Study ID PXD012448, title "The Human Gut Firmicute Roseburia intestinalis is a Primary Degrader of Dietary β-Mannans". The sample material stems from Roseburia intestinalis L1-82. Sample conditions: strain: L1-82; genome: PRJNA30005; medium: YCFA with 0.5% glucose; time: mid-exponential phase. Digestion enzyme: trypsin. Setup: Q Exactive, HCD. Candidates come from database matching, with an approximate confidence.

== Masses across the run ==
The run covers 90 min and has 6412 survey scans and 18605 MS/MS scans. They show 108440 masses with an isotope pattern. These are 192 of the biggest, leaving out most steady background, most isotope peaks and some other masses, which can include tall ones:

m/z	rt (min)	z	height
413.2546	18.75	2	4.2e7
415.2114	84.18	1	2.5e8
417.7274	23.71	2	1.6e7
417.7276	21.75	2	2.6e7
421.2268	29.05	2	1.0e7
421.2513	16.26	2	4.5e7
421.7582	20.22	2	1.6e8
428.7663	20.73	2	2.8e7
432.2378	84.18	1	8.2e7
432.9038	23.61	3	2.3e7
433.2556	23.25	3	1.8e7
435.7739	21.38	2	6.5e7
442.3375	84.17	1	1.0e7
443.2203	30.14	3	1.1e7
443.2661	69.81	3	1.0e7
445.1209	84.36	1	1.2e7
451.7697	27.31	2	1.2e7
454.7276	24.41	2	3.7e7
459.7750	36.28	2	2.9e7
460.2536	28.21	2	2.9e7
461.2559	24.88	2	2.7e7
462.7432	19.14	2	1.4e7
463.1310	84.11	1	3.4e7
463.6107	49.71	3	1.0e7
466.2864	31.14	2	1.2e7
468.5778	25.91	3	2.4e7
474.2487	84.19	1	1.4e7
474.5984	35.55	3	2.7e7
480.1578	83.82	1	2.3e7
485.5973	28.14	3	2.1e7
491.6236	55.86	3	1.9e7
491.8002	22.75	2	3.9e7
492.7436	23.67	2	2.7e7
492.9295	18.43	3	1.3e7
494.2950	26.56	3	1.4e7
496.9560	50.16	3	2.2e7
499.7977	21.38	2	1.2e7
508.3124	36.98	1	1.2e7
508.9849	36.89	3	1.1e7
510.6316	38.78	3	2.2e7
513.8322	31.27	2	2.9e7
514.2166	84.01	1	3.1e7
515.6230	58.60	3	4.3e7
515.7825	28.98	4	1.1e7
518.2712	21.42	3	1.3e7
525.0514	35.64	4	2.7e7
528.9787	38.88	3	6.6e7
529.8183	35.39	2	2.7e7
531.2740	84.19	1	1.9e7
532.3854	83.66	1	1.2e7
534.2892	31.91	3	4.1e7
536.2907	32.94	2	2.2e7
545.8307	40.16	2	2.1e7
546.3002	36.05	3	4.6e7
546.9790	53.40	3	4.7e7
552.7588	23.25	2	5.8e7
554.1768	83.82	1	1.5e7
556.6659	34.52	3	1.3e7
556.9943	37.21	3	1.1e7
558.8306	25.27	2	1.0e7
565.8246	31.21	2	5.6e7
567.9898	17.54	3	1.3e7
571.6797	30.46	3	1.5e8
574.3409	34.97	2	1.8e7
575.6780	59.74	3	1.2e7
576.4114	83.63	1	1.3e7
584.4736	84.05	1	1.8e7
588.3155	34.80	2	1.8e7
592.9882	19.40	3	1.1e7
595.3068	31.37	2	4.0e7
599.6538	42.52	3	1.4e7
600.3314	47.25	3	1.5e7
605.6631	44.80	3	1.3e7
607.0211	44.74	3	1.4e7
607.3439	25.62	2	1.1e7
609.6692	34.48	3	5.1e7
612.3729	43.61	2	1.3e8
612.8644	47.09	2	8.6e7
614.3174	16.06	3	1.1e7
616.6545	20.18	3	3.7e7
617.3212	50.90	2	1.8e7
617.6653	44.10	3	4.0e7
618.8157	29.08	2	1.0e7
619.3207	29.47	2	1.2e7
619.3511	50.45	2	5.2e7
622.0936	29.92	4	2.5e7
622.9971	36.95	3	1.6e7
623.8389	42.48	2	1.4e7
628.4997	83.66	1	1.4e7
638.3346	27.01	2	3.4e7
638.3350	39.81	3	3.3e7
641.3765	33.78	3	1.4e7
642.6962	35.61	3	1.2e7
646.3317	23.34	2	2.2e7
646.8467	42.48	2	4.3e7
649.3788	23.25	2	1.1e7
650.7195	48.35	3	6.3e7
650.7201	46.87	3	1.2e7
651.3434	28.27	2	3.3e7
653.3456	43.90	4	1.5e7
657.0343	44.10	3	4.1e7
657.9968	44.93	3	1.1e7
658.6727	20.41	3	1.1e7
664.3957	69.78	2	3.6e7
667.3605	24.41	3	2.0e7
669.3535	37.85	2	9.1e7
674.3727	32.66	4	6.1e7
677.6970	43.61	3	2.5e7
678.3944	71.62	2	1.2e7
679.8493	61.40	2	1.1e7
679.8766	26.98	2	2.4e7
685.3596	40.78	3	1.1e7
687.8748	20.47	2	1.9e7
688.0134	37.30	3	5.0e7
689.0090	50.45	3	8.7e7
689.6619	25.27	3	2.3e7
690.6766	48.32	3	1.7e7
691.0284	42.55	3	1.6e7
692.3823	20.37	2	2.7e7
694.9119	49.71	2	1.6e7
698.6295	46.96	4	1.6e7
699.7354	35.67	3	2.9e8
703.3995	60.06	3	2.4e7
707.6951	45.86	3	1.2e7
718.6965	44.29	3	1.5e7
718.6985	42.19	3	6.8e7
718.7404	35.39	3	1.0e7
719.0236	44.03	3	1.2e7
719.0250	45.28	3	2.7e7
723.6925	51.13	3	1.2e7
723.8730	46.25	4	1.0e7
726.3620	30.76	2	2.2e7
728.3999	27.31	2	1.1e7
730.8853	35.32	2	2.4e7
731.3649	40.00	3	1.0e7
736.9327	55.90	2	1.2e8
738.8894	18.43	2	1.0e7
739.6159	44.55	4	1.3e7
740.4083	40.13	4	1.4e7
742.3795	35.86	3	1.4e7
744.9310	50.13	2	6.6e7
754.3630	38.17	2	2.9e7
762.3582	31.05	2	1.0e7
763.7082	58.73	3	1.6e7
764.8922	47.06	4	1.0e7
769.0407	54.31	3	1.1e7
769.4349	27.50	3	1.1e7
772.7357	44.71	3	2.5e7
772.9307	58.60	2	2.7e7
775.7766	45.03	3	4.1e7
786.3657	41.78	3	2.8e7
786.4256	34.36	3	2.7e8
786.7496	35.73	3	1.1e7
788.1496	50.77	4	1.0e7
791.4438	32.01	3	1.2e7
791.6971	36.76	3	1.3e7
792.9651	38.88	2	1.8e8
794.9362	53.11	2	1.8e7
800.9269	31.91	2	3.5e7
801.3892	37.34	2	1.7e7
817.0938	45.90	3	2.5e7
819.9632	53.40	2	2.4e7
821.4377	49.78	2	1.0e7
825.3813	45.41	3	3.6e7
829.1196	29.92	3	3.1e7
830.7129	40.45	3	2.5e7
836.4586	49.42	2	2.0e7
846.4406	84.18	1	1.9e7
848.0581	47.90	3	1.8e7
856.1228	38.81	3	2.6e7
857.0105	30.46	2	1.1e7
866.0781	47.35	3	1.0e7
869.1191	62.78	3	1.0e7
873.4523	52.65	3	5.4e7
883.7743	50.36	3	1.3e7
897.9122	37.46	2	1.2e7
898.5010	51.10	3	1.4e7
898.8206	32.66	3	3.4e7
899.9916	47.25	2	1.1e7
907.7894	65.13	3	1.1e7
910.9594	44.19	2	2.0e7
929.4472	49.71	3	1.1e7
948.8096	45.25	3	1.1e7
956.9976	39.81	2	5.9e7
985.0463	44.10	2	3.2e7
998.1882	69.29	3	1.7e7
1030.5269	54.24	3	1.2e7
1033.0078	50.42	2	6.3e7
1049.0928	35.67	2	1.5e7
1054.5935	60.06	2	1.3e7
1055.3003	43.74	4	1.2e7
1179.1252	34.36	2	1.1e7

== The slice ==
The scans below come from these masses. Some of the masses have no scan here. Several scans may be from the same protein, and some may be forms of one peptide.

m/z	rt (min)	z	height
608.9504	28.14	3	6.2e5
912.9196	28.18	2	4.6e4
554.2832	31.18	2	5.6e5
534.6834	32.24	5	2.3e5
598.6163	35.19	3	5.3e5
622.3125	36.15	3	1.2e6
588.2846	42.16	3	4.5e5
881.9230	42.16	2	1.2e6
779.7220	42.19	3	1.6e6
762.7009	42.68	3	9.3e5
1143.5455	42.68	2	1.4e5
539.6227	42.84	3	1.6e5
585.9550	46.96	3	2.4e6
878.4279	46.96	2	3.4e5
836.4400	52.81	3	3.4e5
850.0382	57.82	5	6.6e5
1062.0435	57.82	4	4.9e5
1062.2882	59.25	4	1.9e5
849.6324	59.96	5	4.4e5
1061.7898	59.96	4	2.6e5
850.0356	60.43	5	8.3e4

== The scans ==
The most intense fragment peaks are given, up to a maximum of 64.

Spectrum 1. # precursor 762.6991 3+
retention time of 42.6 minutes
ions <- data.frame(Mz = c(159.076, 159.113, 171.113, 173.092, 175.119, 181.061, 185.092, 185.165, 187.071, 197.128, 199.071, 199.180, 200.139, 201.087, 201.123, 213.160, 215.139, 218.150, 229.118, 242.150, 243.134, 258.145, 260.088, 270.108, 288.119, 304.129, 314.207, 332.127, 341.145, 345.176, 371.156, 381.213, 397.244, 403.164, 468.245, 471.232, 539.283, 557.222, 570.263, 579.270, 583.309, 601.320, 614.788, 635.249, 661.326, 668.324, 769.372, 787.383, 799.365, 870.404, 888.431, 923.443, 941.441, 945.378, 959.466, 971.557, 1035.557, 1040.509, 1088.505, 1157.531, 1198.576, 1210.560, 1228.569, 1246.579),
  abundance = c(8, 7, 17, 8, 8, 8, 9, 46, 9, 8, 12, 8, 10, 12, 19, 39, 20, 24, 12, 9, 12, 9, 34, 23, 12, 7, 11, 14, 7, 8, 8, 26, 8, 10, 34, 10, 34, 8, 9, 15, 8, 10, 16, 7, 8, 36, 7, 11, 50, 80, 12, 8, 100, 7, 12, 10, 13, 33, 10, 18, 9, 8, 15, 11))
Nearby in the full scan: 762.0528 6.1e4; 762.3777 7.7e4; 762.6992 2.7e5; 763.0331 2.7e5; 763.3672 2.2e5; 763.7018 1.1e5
Top hit: VLTTGEGETAESAVAAMEASYAK (confident, 99%)
Source protein: 2,3-bisphosphoglycerate-independent phosphoglycerate mutase (gpmI, C7GDM9)
Labelled peaks:
218.150 → y2
381.213 → y3
468.245 → y4
539.283 → y5
668.324 → y6
799.365 → y7
870.404 → y8
941.441 → y9
1040.509 → y10
1198.576 → y12
213.160 → b2
314.207 → b3
601.320 → b6
787.383 → b8
888.431 → b9
959.466 → b10
1088.505 → b11
1246.579 → b13
200.139 → y2-H2O
201.123 → y2-NH3
397.244 → b4-H2O
583.309 → b6-H2O
769.372 → b8-H2O
1157.531 → b12-H2O
1228.569 → b13-H2O
185.165 → a2
159.076 → TG internal
171.113 → AV internal
173.092 → TA internal
187.071 → GE internal
197.128 → LT-H2O internal
201.087 → AE internal
215.139 → LT internal
242.150 → AVA internal
258.145 → SAV internal
270.108 → TGE-H2O internal
288.119 → TGE internal
332.127 → AME internal
403.164 → AAME internal

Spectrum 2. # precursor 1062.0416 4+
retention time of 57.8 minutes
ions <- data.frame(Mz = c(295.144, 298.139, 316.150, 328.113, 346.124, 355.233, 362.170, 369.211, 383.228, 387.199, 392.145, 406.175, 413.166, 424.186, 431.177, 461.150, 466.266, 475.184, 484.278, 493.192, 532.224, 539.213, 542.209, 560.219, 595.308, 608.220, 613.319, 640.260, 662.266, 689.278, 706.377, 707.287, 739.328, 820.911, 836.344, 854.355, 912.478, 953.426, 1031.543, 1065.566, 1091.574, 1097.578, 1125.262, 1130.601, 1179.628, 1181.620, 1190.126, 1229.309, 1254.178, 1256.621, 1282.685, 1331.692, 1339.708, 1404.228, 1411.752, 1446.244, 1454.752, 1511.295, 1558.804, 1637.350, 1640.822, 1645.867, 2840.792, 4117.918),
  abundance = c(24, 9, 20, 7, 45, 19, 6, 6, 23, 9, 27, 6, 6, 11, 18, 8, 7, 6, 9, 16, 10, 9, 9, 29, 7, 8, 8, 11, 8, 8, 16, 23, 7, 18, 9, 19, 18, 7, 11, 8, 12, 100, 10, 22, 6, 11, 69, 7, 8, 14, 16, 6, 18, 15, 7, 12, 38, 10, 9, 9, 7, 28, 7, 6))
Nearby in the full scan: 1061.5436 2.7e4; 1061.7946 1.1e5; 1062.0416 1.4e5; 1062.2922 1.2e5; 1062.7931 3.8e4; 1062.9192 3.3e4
Top hit: DVTDEFFVPTAITENGKPIATIKDNDTVIFFNFRPDR isolated at M+2 (fairly confident, 90%)
Source protein: 2,3-bisphosphoglycerate-independent phosphoglycerate mutase (gpmI, C7GDM9)
Labelled peaks:
387.199 → y3
1411.752 → y11
706.377 → y11++
1640.822 → y13
820.911 → y13++
1190.126 → y20++
1254.178 → y21++
1282.685 → y22++
1339.708 → y23++
1404.228 → y24++
1454.752 → y25++
1511.295 → y26++
1031.543 → y27+++
1645.867 → y29++
1097.578 → y29+++
1130.601 → y30+++
1179.628 → y31+++
316.150 → b3
431.177 → b4
560.219 → b5
707.287 → b6
854.355 → b7
953.426 → b8
1181.620 → y20-NH3++
1446.244 → y25-NH3++
1637.350 → y29-NH3++
298.139 → b3-H2O
413.166 → b4-H2O
542.209 → b5-H2O
689.278 → b6-H2O
836.344 → b7-H2O
532.224 → a5
295.144 → FF internal
328.113 → TDE-H2O internal
346.124 → TDE internal
369.211 → VPTA internal
383.228 → PTAI internal
392.145 → DEF internal
406.175 → EFF-H2O internal
424.186 → EFF internal
484.278 → PTAIT internal
493.192 → TDEF internal
539.213 → DEFF internal
613.319 → PTAITE internal

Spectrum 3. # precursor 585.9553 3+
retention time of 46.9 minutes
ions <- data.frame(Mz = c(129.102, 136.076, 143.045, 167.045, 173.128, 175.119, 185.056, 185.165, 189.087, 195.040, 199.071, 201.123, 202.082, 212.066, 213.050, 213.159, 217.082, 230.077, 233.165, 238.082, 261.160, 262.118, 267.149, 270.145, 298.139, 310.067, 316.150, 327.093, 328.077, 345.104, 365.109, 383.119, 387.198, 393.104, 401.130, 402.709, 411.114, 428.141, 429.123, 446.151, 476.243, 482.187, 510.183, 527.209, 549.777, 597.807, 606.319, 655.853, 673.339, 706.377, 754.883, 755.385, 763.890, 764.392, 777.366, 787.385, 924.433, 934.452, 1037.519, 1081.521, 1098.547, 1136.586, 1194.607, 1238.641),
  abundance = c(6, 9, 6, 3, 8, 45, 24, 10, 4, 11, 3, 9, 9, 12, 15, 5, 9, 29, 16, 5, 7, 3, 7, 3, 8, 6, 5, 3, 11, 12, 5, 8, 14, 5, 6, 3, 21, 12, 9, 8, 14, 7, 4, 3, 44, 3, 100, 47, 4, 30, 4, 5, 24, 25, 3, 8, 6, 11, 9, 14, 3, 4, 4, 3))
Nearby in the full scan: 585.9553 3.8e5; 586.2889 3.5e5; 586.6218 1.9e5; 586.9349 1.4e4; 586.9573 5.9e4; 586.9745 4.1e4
Top hit: DNDTVIFFNFRPDR (confident, 99%)
Source protein: 2,3-bisphosphoglycerate-independent phosphoglycerate mutase (gpmI, C7GDM9)
Labelled peaks:
175.119 → y1
387.198 → y3
402.709 → y6++
476.243 → y7++
1098.547 → y8
549.777 → y8++
606.319 → y9++
655.853 → y10++
706.377 → y11++
763.890 → y12++
230.077 → b2
345.104 → b3
446.151 → b4
673.339 → y5-NH3
787.385 → y6-NH3
934.452 → y7-NH3
1081.521 → y8-NH3
1194.607 → y9-NH3
597.807 → y9-NH3++
754.883 → y12-H2O++
212.066 → b2-H2O
213.050 → b2-NH3
327.093 → b3-H2O
328.077 → b3-NH3
428.141 → b4-H2O
429.123 → b4-NH3
527.209 → b5-H2O
202.082 → a2
173.128 → TV-CO internal
185.165 → VI-CO internal
189.087 → DT-CO internal
199.071 → DT-H2O internal
201.123 → TV internal
213.159 → VI internal
217.082 → DT internal
233.165 → IF-CO internal
261.160 → IF internal
262.118 → FN internal
298.139 → DTV-H2O internal
316.150 → DTV internal
755.385 → y12-H2O++ iso1
764.392 → y12++ iso1

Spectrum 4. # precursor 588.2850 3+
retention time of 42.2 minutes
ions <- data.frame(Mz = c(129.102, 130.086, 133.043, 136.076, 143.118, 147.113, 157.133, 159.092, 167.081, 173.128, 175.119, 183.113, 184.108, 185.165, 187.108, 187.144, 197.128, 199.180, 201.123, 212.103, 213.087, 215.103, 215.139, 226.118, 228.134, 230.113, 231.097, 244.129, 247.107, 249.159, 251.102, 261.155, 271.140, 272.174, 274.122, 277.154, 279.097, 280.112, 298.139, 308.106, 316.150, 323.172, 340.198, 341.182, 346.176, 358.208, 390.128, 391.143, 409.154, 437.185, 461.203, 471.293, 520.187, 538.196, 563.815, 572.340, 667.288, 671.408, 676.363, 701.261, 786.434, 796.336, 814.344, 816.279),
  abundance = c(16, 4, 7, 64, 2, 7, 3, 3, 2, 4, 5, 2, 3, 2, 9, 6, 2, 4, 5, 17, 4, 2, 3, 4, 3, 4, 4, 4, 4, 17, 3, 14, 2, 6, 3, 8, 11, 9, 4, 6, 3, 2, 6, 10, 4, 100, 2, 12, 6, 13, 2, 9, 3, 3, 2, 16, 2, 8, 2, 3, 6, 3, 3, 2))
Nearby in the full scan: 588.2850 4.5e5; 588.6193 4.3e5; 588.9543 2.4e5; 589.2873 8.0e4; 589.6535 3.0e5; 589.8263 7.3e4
Top hit: YIC(cam)FTEYDVTIPNK (confident, 99%)
Source protein: 2,3-bisphosphoglycerate-independent phosphoglycerate mutase (gpmI, C7GDM9)
Labelled peaks:
147.113 → y1
261.155 → y2
358.208 → y3
471.293 → y4
572.340 → y5
671.408 → y6
786.434 → y7
277.154 → b2
437.185 → b3
814.344 → b6
129.102 → y1-H2O
130.086 → y1-NH3
244.129 → y2-NH3
340.198 → y3-H2O
341.182 → y3-NH3
667.288 → b5-H2O
796.336 → b6-H2O
249.159 → a2
173.128 → VT-CO internal
183.113 → VT-H2O internal
184.108 → PN-CO internal
187.108 → DV-CO internal
187.144 → TI-CO internal
197.128 → TI-H2O internal
201.123 → VT internal
212.103 → PN internal
213.087 → TE-H2O internal
215.103 → DV internal
215.139 → TI internal
231.097 → TE internal
251.102 → YD-CO internal
274.122 → IC(cam) internal
279.097 → YD internal
280.112 → C(cam)F-CO internal
298.139 → DVT-H2O internal
308.106 → C(cam)F internal
316.150 → DVT internal
391.143 → C(cam)FT-H2O internal
409.154 → C(cam)FT internal
538.196 → C(cam)FTE internal
133.043 → imm C(cam)
136.076 → imm Y

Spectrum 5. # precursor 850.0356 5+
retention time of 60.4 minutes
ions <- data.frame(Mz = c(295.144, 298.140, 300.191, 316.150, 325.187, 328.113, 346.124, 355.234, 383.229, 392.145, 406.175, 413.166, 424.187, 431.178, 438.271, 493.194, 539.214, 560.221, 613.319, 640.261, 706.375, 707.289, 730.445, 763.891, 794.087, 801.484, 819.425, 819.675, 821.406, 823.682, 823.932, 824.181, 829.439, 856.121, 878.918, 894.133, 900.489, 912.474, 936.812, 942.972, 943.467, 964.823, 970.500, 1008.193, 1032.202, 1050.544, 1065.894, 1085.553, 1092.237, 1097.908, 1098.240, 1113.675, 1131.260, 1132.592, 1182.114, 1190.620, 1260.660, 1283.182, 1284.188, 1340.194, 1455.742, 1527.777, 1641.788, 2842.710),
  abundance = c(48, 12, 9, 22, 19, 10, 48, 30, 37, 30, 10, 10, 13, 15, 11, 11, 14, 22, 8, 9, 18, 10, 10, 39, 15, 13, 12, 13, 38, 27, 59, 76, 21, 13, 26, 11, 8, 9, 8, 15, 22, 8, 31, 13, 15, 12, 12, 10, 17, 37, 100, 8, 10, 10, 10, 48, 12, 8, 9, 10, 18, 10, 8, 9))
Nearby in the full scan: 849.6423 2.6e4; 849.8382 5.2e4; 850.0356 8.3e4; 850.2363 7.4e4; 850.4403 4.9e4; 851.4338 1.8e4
Top hit: DVTDEFFVPTAITENGKPIATIKDN(deam)DTVIFFNFRPDR isolated at M+2 (fairly confident, 90%)
Source protein: 2,3-bisphosphoglycerate-independent phosphoglycerate mutase (gpmI, C7GDM9)
Labelled peaks:
706.375 → y11++
763.891 → y12++
821.406 → y13++
878.918 → y14++
942.972 → y15++
1085.553 → y18++
1190.620 → y20++
794.087 → y20+++
1283.182 → y22++
1340.194 → y23++
936.812 → y24+++
970.500 → y25+++
1008.193 → y26+++
1097.908 → y29+++
316.150 → b3
431.178 → b4
560.221 → b5
707.289 → b6
1182.114 → y20-NH3++
298.140 → b3-H2O
413.166 → b4-H2O
328.113 → TDE-H2O internal
346.124 → TDE internal
383.229 → PTAI internal
392.145 → DEF internal
406.175 → EFF-H2O internal
424.187 → EFF internal
493.194 → TDEF internal
539.214 → DEFF internal
613.319 → PTAITE internal
943.467 → y15++ iso1
1098.240 → y29+++ iso1

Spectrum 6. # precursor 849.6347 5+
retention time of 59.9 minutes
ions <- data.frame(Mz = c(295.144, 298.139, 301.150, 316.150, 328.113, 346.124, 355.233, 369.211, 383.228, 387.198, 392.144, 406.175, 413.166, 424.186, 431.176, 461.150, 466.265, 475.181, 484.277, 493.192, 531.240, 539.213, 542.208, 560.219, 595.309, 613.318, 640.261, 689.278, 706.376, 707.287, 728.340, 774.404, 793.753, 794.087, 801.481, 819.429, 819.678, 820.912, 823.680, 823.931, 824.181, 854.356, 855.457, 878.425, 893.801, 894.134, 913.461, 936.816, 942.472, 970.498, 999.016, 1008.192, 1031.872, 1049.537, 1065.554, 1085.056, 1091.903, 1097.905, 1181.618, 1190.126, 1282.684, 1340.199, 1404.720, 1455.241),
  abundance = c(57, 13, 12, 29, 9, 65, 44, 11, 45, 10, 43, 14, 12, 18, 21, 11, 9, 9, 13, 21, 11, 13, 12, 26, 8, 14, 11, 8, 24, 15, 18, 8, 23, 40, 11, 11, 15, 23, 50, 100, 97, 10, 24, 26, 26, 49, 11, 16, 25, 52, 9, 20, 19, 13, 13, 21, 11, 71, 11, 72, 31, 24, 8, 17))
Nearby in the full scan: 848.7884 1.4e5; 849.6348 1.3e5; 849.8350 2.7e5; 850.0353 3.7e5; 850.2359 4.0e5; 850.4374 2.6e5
Top hit: DVTDEFFVPTAITEN(deam)GKPIATIKDNDTVIFFNFRPDR (fairly confident, 95%)
Source protein: 2,3-bisphosphoglycerate-independent phosphoglycerate mutase (gpmI, C7GDM9)
Labelled peaks:
387.198 → y3
706.376 → y11++
820.912 → y13++
878.425 → y14++
942.472 → y15++
999.016 → y16++
1049.537 → y17++
1085.056 → y18++
1190.126 → y20++
793.753 → y20+++
1282.684 → y22++
855.457 → y22+++
1340.199 → y23++
893.801 → y23+++
1404.720 → y24++
936.816 → y24+++
1455.241 → y25++
970.498 → y25+++
1008.192 → y26+++
1031.872 → y27+++
1065.554 → y28+++
1097.905 → y29+++
316.150 → b3
431.176 → b4
560.219 → b5
707.287 → b6
854.356 → b7
1181.618 → y20-NH3++
298.139 → b3-H2O
413.166 → b4-H2O
542.208 → b5-H2O
689.278 → b6-H2O
295.144 → FF internal
301.150 → N(deam)GK internal
328.113 → TDE-H2O internal
346.124 → TDE internal
369.211 → VPTA internal
383.228 → PTAI internal
392.144 → DEF internal
406.175 → EFF-H2O internal
424.186 → EFF internal
484.277 → PTAIT internal
493.192 → TDEF internal
539.213 → DEFF internal
613.318 → PTAITE internal
794.087 → y20+++ iso1
894.134 → y23+++ iso1

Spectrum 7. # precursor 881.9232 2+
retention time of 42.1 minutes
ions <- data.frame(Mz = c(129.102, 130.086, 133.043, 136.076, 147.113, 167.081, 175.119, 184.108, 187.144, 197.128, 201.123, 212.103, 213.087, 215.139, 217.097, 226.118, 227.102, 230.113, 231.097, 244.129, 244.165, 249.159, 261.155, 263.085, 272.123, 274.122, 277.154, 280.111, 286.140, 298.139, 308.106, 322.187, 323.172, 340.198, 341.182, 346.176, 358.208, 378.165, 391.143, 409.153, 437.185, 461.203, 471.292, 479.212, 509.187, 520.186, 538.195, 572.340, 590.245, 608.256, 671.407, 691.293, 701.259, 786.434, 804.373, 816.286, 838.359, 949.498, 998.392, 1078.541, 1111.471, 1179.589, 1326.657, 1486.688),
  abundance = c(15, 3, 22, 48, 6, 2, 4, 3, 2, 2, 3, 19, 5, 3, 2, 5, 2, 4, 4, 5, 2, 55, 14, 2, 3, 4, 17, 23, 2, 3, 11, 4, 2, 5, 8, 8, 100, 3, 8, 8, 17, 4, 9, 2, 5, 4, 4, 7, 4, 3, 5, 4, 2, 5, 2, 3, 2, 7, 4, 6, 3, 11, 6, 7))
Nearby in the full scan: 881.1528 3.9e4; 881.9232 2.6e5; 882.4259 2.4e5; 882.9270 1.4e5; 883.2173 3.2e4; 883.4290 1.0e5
The same neutral mass as scan 4, in a different charge state and at about the same time. Recurring here: scan 4's b3, y1, y2, y3, y4, y5, y6 and y7.
Top hit: YIC(cam)FTEYDVTIPNK (confident, 99%)
Source protein: 2,3-bisphosphoglycerate-independent phosphoglycerate mutase (gpmI, C7GDM9)
Labelled peaks:
147.113 → y1
261.155 → y2
358.208 → y3
471.292 → y4
572.340 → y5
671.407 → y6
786.434 → y7
949.498 → y8
1078.541 → y9
1179.589 → y10
1326.657 → y11
1486.688 → y12
277.154 → b2
437.185 → b3
129.102 → y1-H2O
130.086 → y1-NH3
244.129 → y2-NH3
340.198 → y3-H2O
341.182 → y3-NH3
249.159 → a2
184.108 → PN-CO internal
187.144 → TI-CO internal
197.128 → TI-H2O internal
201.123 → VT internal
212.103 → PN internal
213.087 → TE-H2O internal
215.139 → TI internal
231.097 → TE internal
274.122 → IC(cam) internal
280.111 → C(cam)F-CO internal
308.106 → C(cam)F internal
378.165 → FTE internal
391.143 → C(cam)FT-H2O internal
409.153 → C(cam)FT internal
479.212 → YDVT internal
509.187 → TEYD internal
538.195 → C(cam)FTE internal
133.043 → imm C(cam)
136.076 → imm Y

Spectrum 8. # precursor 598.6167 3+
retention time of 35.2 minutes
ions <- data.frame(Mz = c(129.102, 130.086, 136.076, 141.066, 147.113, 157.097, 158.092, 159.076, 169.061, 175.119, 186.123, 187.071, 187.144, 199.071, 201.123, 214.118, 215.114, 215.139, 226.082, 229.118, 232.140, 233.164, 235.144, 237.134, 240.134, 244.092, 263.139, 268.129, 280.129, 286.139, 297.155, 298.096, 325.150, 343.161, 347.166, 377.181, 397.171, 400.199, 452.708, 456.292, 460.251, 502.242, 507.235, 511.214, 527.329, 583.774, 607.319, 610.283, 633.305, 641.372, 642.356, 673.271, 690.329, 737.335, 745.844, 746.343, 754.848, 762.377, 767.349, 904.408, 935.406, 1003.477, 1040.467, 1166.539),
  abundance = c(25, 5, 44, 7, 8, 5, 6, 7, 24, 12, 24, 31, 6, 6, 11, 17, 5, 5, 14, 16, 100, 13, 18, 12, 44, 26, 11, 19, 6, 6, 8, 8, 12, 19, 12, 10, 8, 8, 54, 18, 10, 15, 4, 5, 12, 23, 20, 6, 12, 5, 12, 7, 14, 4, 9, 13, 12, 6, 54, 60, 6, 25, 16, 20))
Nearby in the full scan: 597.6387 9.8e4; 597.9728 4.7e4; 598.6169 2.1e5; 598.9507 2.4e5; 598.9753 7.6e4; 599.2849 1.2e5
Top hit: EGVENVYVHC(cam)FLDGR (confident, 99%)
Source protein: 2,3-bisphosphoglycerate-independent phosphoglycerate mutase (gpmI, C7GDM9)
Labelled peaks:
175.119 → y1
232.140 → y2
347.166 → y3
460.251 → y4
607.319 → y5
767.349 → y6
904.408 → y7
452.708 → y7++
1003.477 → y8
502.242 → y8++
1166.539 → y9
583.774 → y9++
633.305 → y10++
690.329 → y11++
754.848 → y12++
187.071 → b2
286.139 → b3
158.092 → y1-NH3
215.114 → y2-NH3
745.844 → y12-H2O++
746.343 → y12-NH3++
169.061 → b2-H2O
268.129 → b3-H2O
397.171 → b4-H2O
511.214 → b5-H2O
610.283 → b6-H2O
159.076 → a2
129.102 → GV-CO internal
157.097 → GV internal
186.123 → NV-CO internal
201.123 → VE-CO internal
214.118 → NV internal
226.082 → EN-H2O internal
229.118 → VE internal
235.144 → VY-CO internal
237.134 → VH internal
244.092 → EN internal
263.139 → VY internal
298.096 → HC(cam) internal
325.150 → VEN-H2O internal
343.161 → VEN internal
377.181 → NVY internal
400.199 → YVH internal
136.076 → imm Y

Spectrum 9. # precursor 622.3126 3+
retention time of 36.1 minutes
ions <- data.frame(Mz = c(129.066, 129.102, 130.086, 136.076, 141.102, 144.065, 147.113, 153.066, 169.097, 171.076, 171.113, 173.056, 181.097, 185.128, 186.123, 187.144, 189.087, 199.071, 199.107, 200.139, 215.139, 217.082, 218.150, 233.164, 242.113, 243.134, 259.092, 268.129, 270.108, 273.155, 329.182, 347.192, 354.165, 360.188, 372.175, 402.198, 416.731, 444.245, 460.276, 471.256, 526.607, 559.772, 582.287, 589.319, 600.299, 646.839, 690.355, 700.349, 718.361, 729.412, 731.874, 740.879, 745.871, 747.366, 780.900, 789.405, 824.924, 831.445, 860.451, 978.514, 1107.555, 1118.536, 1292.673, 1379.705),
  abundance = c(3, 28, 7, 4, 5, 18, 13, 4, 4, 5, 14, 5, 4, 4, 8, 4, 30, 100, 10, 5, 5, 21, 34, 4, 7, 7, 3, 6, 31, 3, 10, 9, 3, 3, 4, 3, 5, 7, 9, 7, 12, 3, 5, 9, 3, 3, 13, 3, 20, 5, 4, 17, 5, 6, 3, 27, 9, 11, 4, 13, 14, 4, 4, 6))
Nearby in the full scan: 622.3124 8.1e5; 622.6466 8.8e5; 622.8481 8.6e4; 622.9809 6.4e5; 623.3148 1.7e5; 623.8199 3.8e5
Top hit: DTAPTSGKEFIEELEAK (confident, 99%)
Source protein: 2,3-bisphosphoglycerate-independent phosphoglycerate mutase (gpmI, C7GDM9)
Labelled peaks:
147.113 → y1
218.150 → y2
347.192 → y3
460.276 → y4
589.319 → y5
718.361 → y6
831.445 → y7
978.514 → y8
1107.555 → y9
1292.673 → y11
646.839 → y11++
1379.705 → y12
690.355 → y12++
740.879 → y13++
789.405 → y14++
526.607 → y14+++
824.924 → y15++
217.082 → b2
129.102 → y1-H2O
130.086 → y1-NH3
200.139 → y2-H2O
329.182 → y3-H2O
700.349 → y6-H2O
731.874 → y13-H2O++
780.900 → y14-NH3++
199.071 → b2-H2O
270.108 → b3-H2O
189.087 → a2
141.102 → AP-CO internal
169.097 → AP internal
171.113 → PT-CO internal
181.097 → PT-H2O internal
186.123 → GK internal
199.107 → PT internal
215.139 → IE-CO internal
243.134 → IE internal
259.092 → EE internal
273.155 → SGK internal
354.165 → IEE-H2O internal
372.175 → IEE internal
402.198 → SGKE internal
471.256 → PTSGK internal
600.299 → PTSGKE internal

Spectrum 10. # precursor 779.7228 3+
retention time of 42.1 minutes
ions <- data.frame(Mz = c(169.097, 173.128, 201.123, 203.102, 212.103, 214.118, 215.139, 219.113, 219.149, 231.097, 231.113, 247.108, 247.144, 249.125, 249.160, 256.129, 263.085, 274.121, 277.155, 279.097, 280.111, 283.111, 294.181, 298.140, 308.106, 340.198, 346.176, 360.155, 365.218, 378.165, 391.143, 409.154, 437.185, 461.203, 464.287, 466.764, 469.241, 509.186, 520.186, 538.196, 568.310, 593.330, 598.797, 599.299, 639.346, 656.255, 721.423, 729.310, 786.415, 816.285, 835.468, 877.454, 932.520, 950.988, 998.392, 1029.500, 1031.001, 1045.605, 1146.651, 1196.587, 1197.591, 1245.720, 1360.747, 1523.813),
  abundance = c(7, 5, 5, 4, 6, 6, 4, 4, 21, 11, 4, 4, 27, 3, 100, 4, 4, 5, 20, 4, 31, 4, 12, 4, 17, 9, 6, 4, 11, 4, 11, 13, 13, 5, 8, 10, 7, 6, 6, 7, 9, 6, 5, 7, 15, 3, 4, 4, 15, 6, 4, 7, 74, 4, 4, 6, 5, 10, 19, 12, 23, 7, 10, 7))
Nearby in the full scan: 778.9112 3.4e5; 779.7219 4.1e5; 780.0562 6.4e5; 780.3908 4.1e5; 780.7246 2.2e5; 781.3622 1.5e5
Compared with scan 4, this peptide measures about 574.31 Da heavier. Recurring here: that scan's b2 and b3. Moved by the same mass: that scan's y1 to 721.423 (y6 here), y2 to 835.468 (y7 here), y3 to 932.520 (y8 here), y4 to 1045.605 (y9 here), y5 to 1146.651 (y10 here).
Top hit: YIC(cam)FTEYDVTIPNKEVAFK (confident, 99%)
Source protein: 2,3-bisphosphoglycerate-independent phosphoglycerate mutase (gpmI, C7GDM9)
Labelled peaks:
294.181 → y2
365.218 → y3
464.287 → y4
593.330 → y5
721.423 → y6
835.468 → y7
932.520 → y8
466.764 → y8++
1045.605 → y9
1146.651 → y10
1245.720 → y11
1360.747 → y12
1523.813 → y13
877.454 → y15++
950.988 → y16++
1031.001 → y17++
277.155 → b2
437.185 → b3
249.160 → a2
173.128 → VT-CO internal
201.123 → VT internal
203.102 → TE-CO internal
212.103 → PN internal
215.139 → TI internal
219.113 → AF internal
231.097 → TE internal
231.113 → FT-H2O internal
249.125 → FT internal
274.121 → IC(cam) internal
279.097 → YD internal
280.111 → C(cam)F-CO internal
308.106 → C(cam)F internal
340.198 → PNK internal
360.155 → FTE-H2O internal
378.165 → FTE internal
391.143 → C(cam)FT-H2O internal
409.154 → C(cam)FT internal
469.241 → PNKE internal
509.186 → TEYD internal
538.196 → C(cam)FTE internal
568.310 → PNKEV internal
639.346 → PNKEVA internal

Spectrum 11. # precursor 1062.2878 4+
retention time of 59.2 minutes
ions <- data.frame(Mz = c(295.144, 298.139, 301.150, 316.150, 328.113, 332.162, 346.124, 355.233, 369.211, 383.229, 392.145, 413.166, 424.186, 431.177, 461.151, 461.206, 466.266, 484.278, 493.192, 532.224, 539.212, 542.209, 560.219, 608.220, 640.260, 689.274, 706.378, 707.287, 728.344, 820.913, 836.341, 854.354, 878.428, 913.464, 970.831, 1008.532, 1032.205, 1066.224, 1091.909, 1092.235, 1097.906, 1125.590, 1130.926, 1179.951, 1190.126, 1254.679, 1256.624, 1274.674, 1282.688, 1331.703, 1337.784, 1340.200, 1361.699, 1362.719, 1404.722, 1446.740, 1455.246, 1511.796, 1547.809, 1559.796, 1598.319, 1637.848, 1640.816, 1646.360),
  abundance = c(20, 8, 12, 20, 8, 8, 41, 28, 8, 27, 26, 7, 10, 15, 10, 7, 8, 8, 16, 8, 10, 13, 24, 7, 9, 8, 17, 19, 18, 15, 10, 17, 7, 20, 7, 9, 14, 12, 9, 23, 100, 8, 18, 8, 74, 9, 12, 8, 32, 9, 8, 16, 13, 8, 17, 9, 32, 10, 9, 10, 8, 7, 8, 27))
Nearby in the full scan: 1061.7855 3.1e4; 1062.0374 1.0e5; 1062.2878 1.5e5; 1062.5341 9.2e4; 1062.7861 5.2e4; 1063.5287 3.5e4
Top hit: DVTDEFFVPTAITEN(deam)GKPIATIKDNDTVIFFNFRPDR isolated at M+2 (fairly confident, 90%)
Source protein: 2,3-bisphosphoglycerate-independent phosphoglycerate mutase (gpmI, C7GDM9)
Labelled peaks:
706.378 → y11++
1640.816 → y13
820.913 → y13++
878.428 → y14++
1190.126 → y20++
1282.688 → y22++
1340.200 → y23++
1404.722 → y24++
1455.246 → y25++
1511.796 → y26++
1646.360 → y29++
1097.906 → y29+++
1130.926 → y30+++
1179.951 → y31+++
316.150 → b3
431.177 → b4
560.219 → b5
707.287 → b6
854.354 → b7
1446.740 → y25-NH3++
1637.848 → y29-NH3++
298.139 → b3-H2O
413.166 → b4-H2O
542.209 → b5-H2O
689.274 → b6-H2O
836.341 → b7-H2O
532.224 → a5
295.144 → FF internal
301.150 → N(deam)GK internal
328.113 → TDE-H2O internal
346.124 → TDE internal
369.211 → VPTA internal
383.229 → PTAI internal
392.145 → DEF internal
424.186 → EFF internal
484.278 → PTAIT internal
493.192 → TDEF internal
539.212 → DEFF internal

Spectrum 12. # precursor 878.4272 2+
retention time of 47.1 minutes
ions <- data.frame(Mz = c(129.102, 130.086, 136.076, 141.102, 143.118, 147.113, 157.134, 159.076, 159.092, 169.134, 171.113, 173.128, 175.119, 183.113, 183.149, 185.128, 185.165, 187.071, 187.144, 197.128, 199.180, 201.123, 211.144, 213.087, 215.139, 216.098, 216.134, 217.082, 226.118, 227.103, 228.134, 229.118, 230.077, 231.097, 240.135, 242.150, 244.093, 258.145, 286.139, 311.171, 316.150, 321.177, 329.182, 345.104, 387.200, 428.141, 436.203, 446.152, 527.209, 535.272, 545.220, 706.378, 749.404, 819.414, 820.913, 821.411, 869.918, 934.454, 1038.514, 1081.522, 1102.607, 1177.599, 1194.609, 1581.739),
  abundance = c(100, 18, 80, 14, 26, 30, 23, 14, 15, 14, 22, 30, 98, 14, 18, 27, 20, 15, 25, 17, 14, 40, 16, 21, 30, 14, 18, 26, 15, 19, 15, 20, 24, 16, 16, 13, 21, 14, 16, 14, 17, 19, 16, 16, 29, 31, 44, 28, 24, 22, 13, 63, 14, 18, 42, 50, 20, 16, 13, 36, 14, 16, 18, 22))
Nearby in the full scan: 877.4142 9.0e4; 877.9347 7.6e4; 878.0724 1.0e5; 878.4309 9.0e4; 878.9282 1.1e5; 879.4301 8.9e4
Same neutral mass as scan 3, at another charge and at about the same time. Recurring here: that scan's b2, b3, b4, y1, y3 and y11++.
Top hit: DNDTVIFFNFRPDR (confident, 99%)
Source protein: 2,3-bisphosphoglycerate-independent phosphoglycerate mutase (gpmI, C7GDM9)
Labelled peaks:
175.119 → y1
387.200 → y3
706.378 → y11++
820.913 → y13++
230.077 → b2
345.104 → b3
446.152 → b4
545.220 → b5
1581.739 → b13
934.454 → y7-NH3
1081.522 → y8-NH3
1194.609 → y9-NH3
428.141 → b4-H2O
527.209 → b5-H2O
869.918 → precursor-NH3++
316.150 → DTV internal
821.411 → y13++ iso1

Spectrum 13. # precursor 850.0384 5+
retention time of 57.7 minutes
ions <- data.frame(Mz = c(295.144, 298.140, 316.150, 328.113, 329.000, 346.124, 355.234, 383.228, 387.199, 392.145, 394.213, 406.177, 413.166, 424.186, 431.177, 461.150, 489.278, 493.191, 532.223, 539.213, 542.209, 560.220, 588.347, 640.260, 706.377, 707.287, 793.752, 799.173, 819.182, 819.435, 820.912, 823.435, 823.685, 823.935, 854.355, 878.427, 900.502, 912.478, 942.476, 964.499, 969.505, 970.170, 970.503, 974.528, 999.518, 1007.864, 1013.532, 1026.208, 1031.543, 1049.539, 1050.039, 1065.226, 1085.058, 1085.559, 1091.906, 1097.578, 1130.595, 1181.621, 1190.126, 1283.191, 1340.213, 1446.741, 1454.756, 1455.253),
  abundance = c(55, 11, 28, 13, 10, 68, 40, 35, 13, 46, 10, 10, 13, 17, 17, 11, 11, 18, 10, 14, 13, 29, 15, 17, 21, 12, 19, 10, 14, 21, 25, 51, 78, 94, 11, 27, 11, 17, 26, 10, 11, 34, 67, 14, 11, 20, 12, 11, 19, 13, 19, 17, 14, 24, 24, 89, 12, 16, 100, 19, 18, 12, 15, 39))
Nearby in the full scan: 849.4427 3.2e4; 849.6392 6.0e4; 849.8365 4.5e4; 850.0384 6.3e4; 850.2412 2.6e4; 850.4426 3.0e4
Top hit: DVTDEFFVPTAITENGKPIATIKDNDTVIFFNFRPDR isolated at M+3 (tentative, 60%) / DVTDEFFVPTAITEN(deam)GKPIATIKDNDTVIFFNFRPDR isolated at M+2 (doubtful, 35%)
The 1 Da shift has two readings: isotope or deamidation.
Source protein: 2,3-bisphosphoglycerate-independent phosphoglycerate mutase (gpmI, C7GDM9)
Labelled peaks (first sequence):
387.199 → y3
706.377 → y11++
820.912 → y13++
878.427 → y14++
942.476 → y15++
1049.539 → y17++
1085.058 → y18++
1190.126 → y20++
793.752 → y20+++
1454.756 → y25++
970.170 → y25+++
1007.864 → y26+++
1031.543 → y27+++
1065.226 → y28+++
1097.578 → y29+++
1130.595 → y30+++
316.150 → b3
431.177 → b4
560.220 → b5
707.287 → b6
854.355 → b7
1181.621 → y20-NH3++
298.140 → b3-H2O
413.166 → b4-H2O
542.209 → b5-H2O
532.223 → a5
328.113 → TDE-H2O internal
346.124 → TDE internal
383.228 → PTAI internal
392.145 → DEF internal
394.213 → FFV internal
406.177 → EFF-H2O internal
424.186 → EFF internal
493.191 → TDEF internal
539.213 → DEFF internal
970.503 → y25+++ iso1
1050.039 → y17++ iso1
1085.559 → y18++ iso1
1455.253 → y25++ iso1

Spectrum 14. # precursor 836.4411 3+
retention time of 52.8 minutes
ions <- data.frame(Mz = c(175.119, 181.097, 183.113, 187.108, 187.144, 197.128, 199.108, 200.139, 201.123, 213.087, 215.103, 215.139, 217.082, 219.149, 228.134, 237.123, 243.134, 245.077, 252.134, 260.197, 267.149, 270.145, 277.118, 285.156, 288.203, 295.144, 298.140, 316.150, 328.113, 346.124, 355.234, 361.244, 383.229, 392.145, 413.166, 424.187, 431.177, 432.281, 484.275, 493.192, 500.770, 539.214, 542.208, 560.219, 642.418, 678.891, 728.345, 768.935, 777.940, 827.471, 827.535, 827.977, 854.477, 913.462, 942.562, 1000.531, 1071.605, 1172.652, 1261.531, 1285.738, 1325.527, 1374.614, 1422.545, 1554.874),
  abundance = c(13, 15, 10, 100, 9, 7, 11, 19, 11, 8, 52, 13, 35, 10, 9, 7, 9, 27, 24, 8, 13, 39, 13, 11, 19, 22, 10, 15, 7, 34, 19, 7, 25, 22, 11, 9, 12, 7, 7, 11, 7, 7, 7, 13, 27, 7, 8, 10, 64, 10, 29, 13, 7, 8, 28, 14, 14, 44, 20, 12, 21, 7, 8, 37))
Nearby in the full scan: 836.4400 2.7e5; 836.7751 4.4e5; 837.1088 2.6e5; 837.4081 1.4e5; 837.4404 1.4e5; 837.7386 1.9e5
Compared with scan 6, this peptide measures about 1736.84 Da lighter. The peaks in common include scan 6's b3, b4 and b5.
Top hit: DVTDEFFVPTAITEN(deam)GKPIATIK (confident, 99%)
Source protein: 2,3-bisphosphoglycerate-independent phosphoglycerate mutase (gpmI, C7GDM9)
Labelled peaks:
260.197 → y2
361.244 → y3
432.281 → y4
642.418 → y6
827.535 → y8
942.562 → y9
1071.605 → y10
1172.652 → y11
1285.738 → y12
678.891 → y13++
1554.874 → y15
777.940 → y15++
827.471 → y16++
215.103 → b2
316.150 → b3
431.177 → b4
560.219 → b5
768.935 → y15-H2O++
298.140 → b3-H2O
413.166 → b4-H2O
542.208 → b5-H2O
187.108 → a2
181.097 → PT-H2O internal
183.113 → VT-H2O internal
187.144 → IT-CO internal
197.128 → VP internal
199.108 → PT internal
201.123 → VT internal
215.139 → IT internal
217.082 → TD internal
245.077 → DE internal
252.134 → PTA-H2O internal
267.149 → FF-CO internal
270.145 → PTA internal
277.118 → EF internal
295.144 → FF internal
328.113 → TDE-H2O internal
346.124 → TDE internal
383.229 → PTAI internal
392.145 → DEF internal
424.187 → EFF internal
484.275 → PTAIT internal
493.192 → TDEF internal
539.214 → DEFF internal
827.977 → y16++ iso1

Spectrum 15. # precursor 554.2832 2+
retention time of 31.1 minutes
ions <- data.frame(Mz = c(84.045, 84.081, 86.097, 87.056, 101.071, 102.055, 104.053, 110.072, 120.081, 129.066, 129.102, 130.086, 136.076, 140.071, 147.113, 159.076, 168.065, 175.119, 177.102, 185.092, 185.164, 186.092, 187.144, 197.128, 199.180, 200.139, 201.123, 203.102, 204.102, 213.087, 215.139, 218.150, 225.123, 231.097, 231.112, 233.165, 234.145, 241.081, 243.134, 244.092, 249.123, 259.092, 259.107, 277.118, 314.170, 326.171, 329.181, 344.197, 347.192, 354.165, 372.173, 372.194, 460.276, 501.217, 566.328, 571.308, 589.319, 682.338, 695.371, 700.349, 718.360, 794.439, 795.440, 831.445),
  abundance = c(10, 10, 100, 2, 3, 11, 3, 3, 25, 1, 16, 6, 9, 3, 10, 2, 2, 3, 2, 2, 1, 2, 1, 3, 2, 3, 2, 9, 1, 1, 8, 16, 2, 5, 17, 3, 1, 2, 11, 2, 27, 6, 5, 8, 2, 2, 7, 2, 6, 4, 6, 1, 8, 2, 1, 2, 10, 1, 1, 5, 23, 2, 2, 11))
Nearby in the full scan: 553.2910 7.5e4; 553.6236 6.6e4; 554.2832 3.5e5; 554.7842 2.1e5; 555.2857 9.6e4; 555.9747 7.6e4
Compared with scan 9, this peptide measures about 757.36 Da lighter. Shared peaks include scan 9's y1, y2, y3, y4, y5, y6 and y7.
Top hit: EFIEELEAK (confident, 99%)
Source protein: 2,3-bisphosphoglycerate-independent phosphoglycerate mutase (gpmI, C7GDM9)
Labelled peaks:
147.113 → y1
218.150 → y2
347.192 → y3
460.276 → y4
589.319 → y5
718.360 → y6
831.445 → y7
277.118 → b2
129.102 → y1-H2O
130.086 → y1-NH3
200.139 → y2-H2O
201.123 → y2-NH3
329.181 → y3-H2O
571.308 → y5-H2O
700.349 → y6-H2O
259.107 → b2-H2O
372.194 → b3-H2O
102.055 → a1
249.123 → a2
215.139 → IE-CO internal
225.123 → IE-H2O internal
231.097 → EE-CO internal
241.081 → EE-H2O internal
243.134 → IE internal
259.092 → EE internal
314.170 → LEA internal
354.165 → IEE-H2O internal
372.173 → IEE internal
501.217 → EELE internal
84.045 → imm E-H2O
84.081 → imm K-NH3
86.097 → imm L/I
120.081 → imm F

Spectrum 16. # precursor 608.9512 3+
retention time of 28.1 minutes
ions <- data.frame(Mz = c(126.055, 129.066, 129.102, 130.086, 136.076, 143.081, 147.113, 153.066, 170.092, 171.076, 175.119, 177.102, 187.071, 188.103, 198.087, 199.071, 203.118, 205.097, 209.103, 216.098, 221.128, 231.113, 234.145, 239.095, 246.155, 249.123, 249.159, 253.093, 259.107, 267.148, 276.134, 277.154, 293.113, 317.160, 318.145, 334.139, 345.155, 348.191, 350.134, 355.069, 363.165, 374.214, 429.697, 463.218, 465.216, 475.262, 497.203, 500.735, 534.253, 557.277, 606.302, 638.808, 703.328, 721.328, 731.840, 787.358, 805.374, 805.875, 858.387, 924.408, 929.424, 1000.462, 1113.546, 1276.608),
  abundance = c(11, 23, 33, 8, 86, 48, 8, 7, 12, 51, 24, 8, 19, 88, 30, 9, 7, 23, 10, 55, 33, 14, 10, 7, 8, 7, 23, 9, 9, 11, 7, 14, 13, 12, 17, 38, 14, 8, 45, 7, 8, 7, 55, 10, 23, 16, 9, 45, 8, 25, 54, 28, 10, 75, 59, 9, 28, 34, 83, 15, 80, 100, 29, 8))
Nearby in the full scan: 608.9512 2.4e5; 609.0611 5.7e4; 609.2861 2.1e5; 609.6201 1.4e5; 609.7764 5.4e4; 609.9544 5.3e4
Top hit: NTFGEYLAAHDMTQAR (confident, 99%)
Source protein: 2,3-bisphosphoglycerate-independent phosphoglycerate mutase (gpmI, C7GDM9)
Labelled peaks:
175.119 → y1
246.155 → y2
374.214 → y3
475.262 → y4
606.302 → y5
721.328 → y6
858.387 → y7
429.697 → y7++
929.424 → y8
465.216 → y8++
1000.462 → y9
500.735 → y9++
1113.546 → y10
557.277 → y10++
1276.608 → y11
638.808 → y11++
703.328 → y12++
731.840 → y13++
805.374 → y14++
216.098 → b2
363.165 → b3
198.087 → b2-H2O
199.071 → b2-NH3
345.155 → b3-H2O
188.103 → a2
143.081 → AA internal
177.102 → FG-CO internal
187.071 → GE internal
205.097 → FG internal
209.103 → AH internal
221.128 → TF-CO internal
231.113 → TF-H2O internal
249.123 → TF internal
249.159 → YL-CO internal
253.093 → HD internal
277.154 → YL internal
293.113 → EY internal
334.139 → FGE internal
348.191 → YLA internal
350.134 → GEY internal
463.218 → GEYL internal
497.203 → FGEY internal
136.076 → imm Y
805.875 → y14++ iso1

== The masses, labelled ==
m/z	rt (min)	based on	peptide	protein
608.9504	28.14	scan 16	NTFGEYLAAHDMTQAR	gpmI
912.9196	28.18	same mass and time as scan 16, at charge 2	NTFGEYLAAHDMTQAR	gpmI
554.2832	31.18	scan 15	EFIEELEAK	gpmI
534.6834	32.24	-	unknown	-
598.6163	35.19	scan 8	EGVENVYVHC(cam)FLDGR	gpmI
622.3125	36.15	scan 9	DTAPTSGKEFIEELEAK	gpmI
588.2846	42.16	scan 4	YIC(cam)FTEYDVTIPNK	gpmI
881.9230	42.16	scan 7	YIC(cam)FTEYDVTIPNK	gpmI
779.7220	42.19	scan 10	YIC(cam)FTEYDVTIPNKEVAFK	gpmI
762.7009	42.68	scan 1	VLTTGEGETAESAVAAMEASYAK	gpmI
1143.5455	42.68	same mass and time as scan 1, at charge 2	VLTTGEGETAESAVAAMEASYAK	gpmI
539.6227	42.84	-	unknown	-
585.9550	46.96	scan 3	DNDTVIFFNFRPDR	gpmI
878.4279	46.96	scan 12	DNDTVIFFNFRPDR	gpmI
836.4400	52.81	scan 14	DVTDEFFVPTAITEN(deam)GKPIATIK	gpmI
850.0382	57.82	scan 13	DVTDEFFVPTAITENGKPIATIKDNDTVIFFNFRPDR isolated at M+3 (uncertain)	gpmI
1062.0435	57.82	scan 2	DVTDEFFVPTAITENGKPIATIKDNDTVIFFNFRPDR isolated at M+2	gpmI
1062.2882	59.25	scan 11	DVTDEFFVPTAITEN(deam)GKPIATIKDNDTVIFFNFRPDR isolated at M+2	gpmI
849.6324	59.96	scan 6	DVTDEFFVPTAITEN(deam)GKPIATIKDNDTVIFFNFRPDR	gpmI
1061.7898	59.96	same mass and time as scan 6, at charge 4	DVTDEFFVPTAITEN(deam)GKPIATIKDNDTVIFFNFRPDR	gpmI
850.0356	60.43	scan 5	DVTDEFFVPTAITENGKPIATIKDN(deam)DTVIFFNFRPDR isolated at M+2	gpmI

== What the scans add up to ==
- Scans 1, 2, 3, 4, 5, 6, 7, 8, 9, 10, 11, 12, 13, 14, 15 and 16: 10 peptides of 2,3-bisphosphoglycerate-independent phosphoglycerate mutase (gpmI, C7GDM9). These scans cover residues 139-170, 204-263, 289-307 and 313-328 of its 513 residues.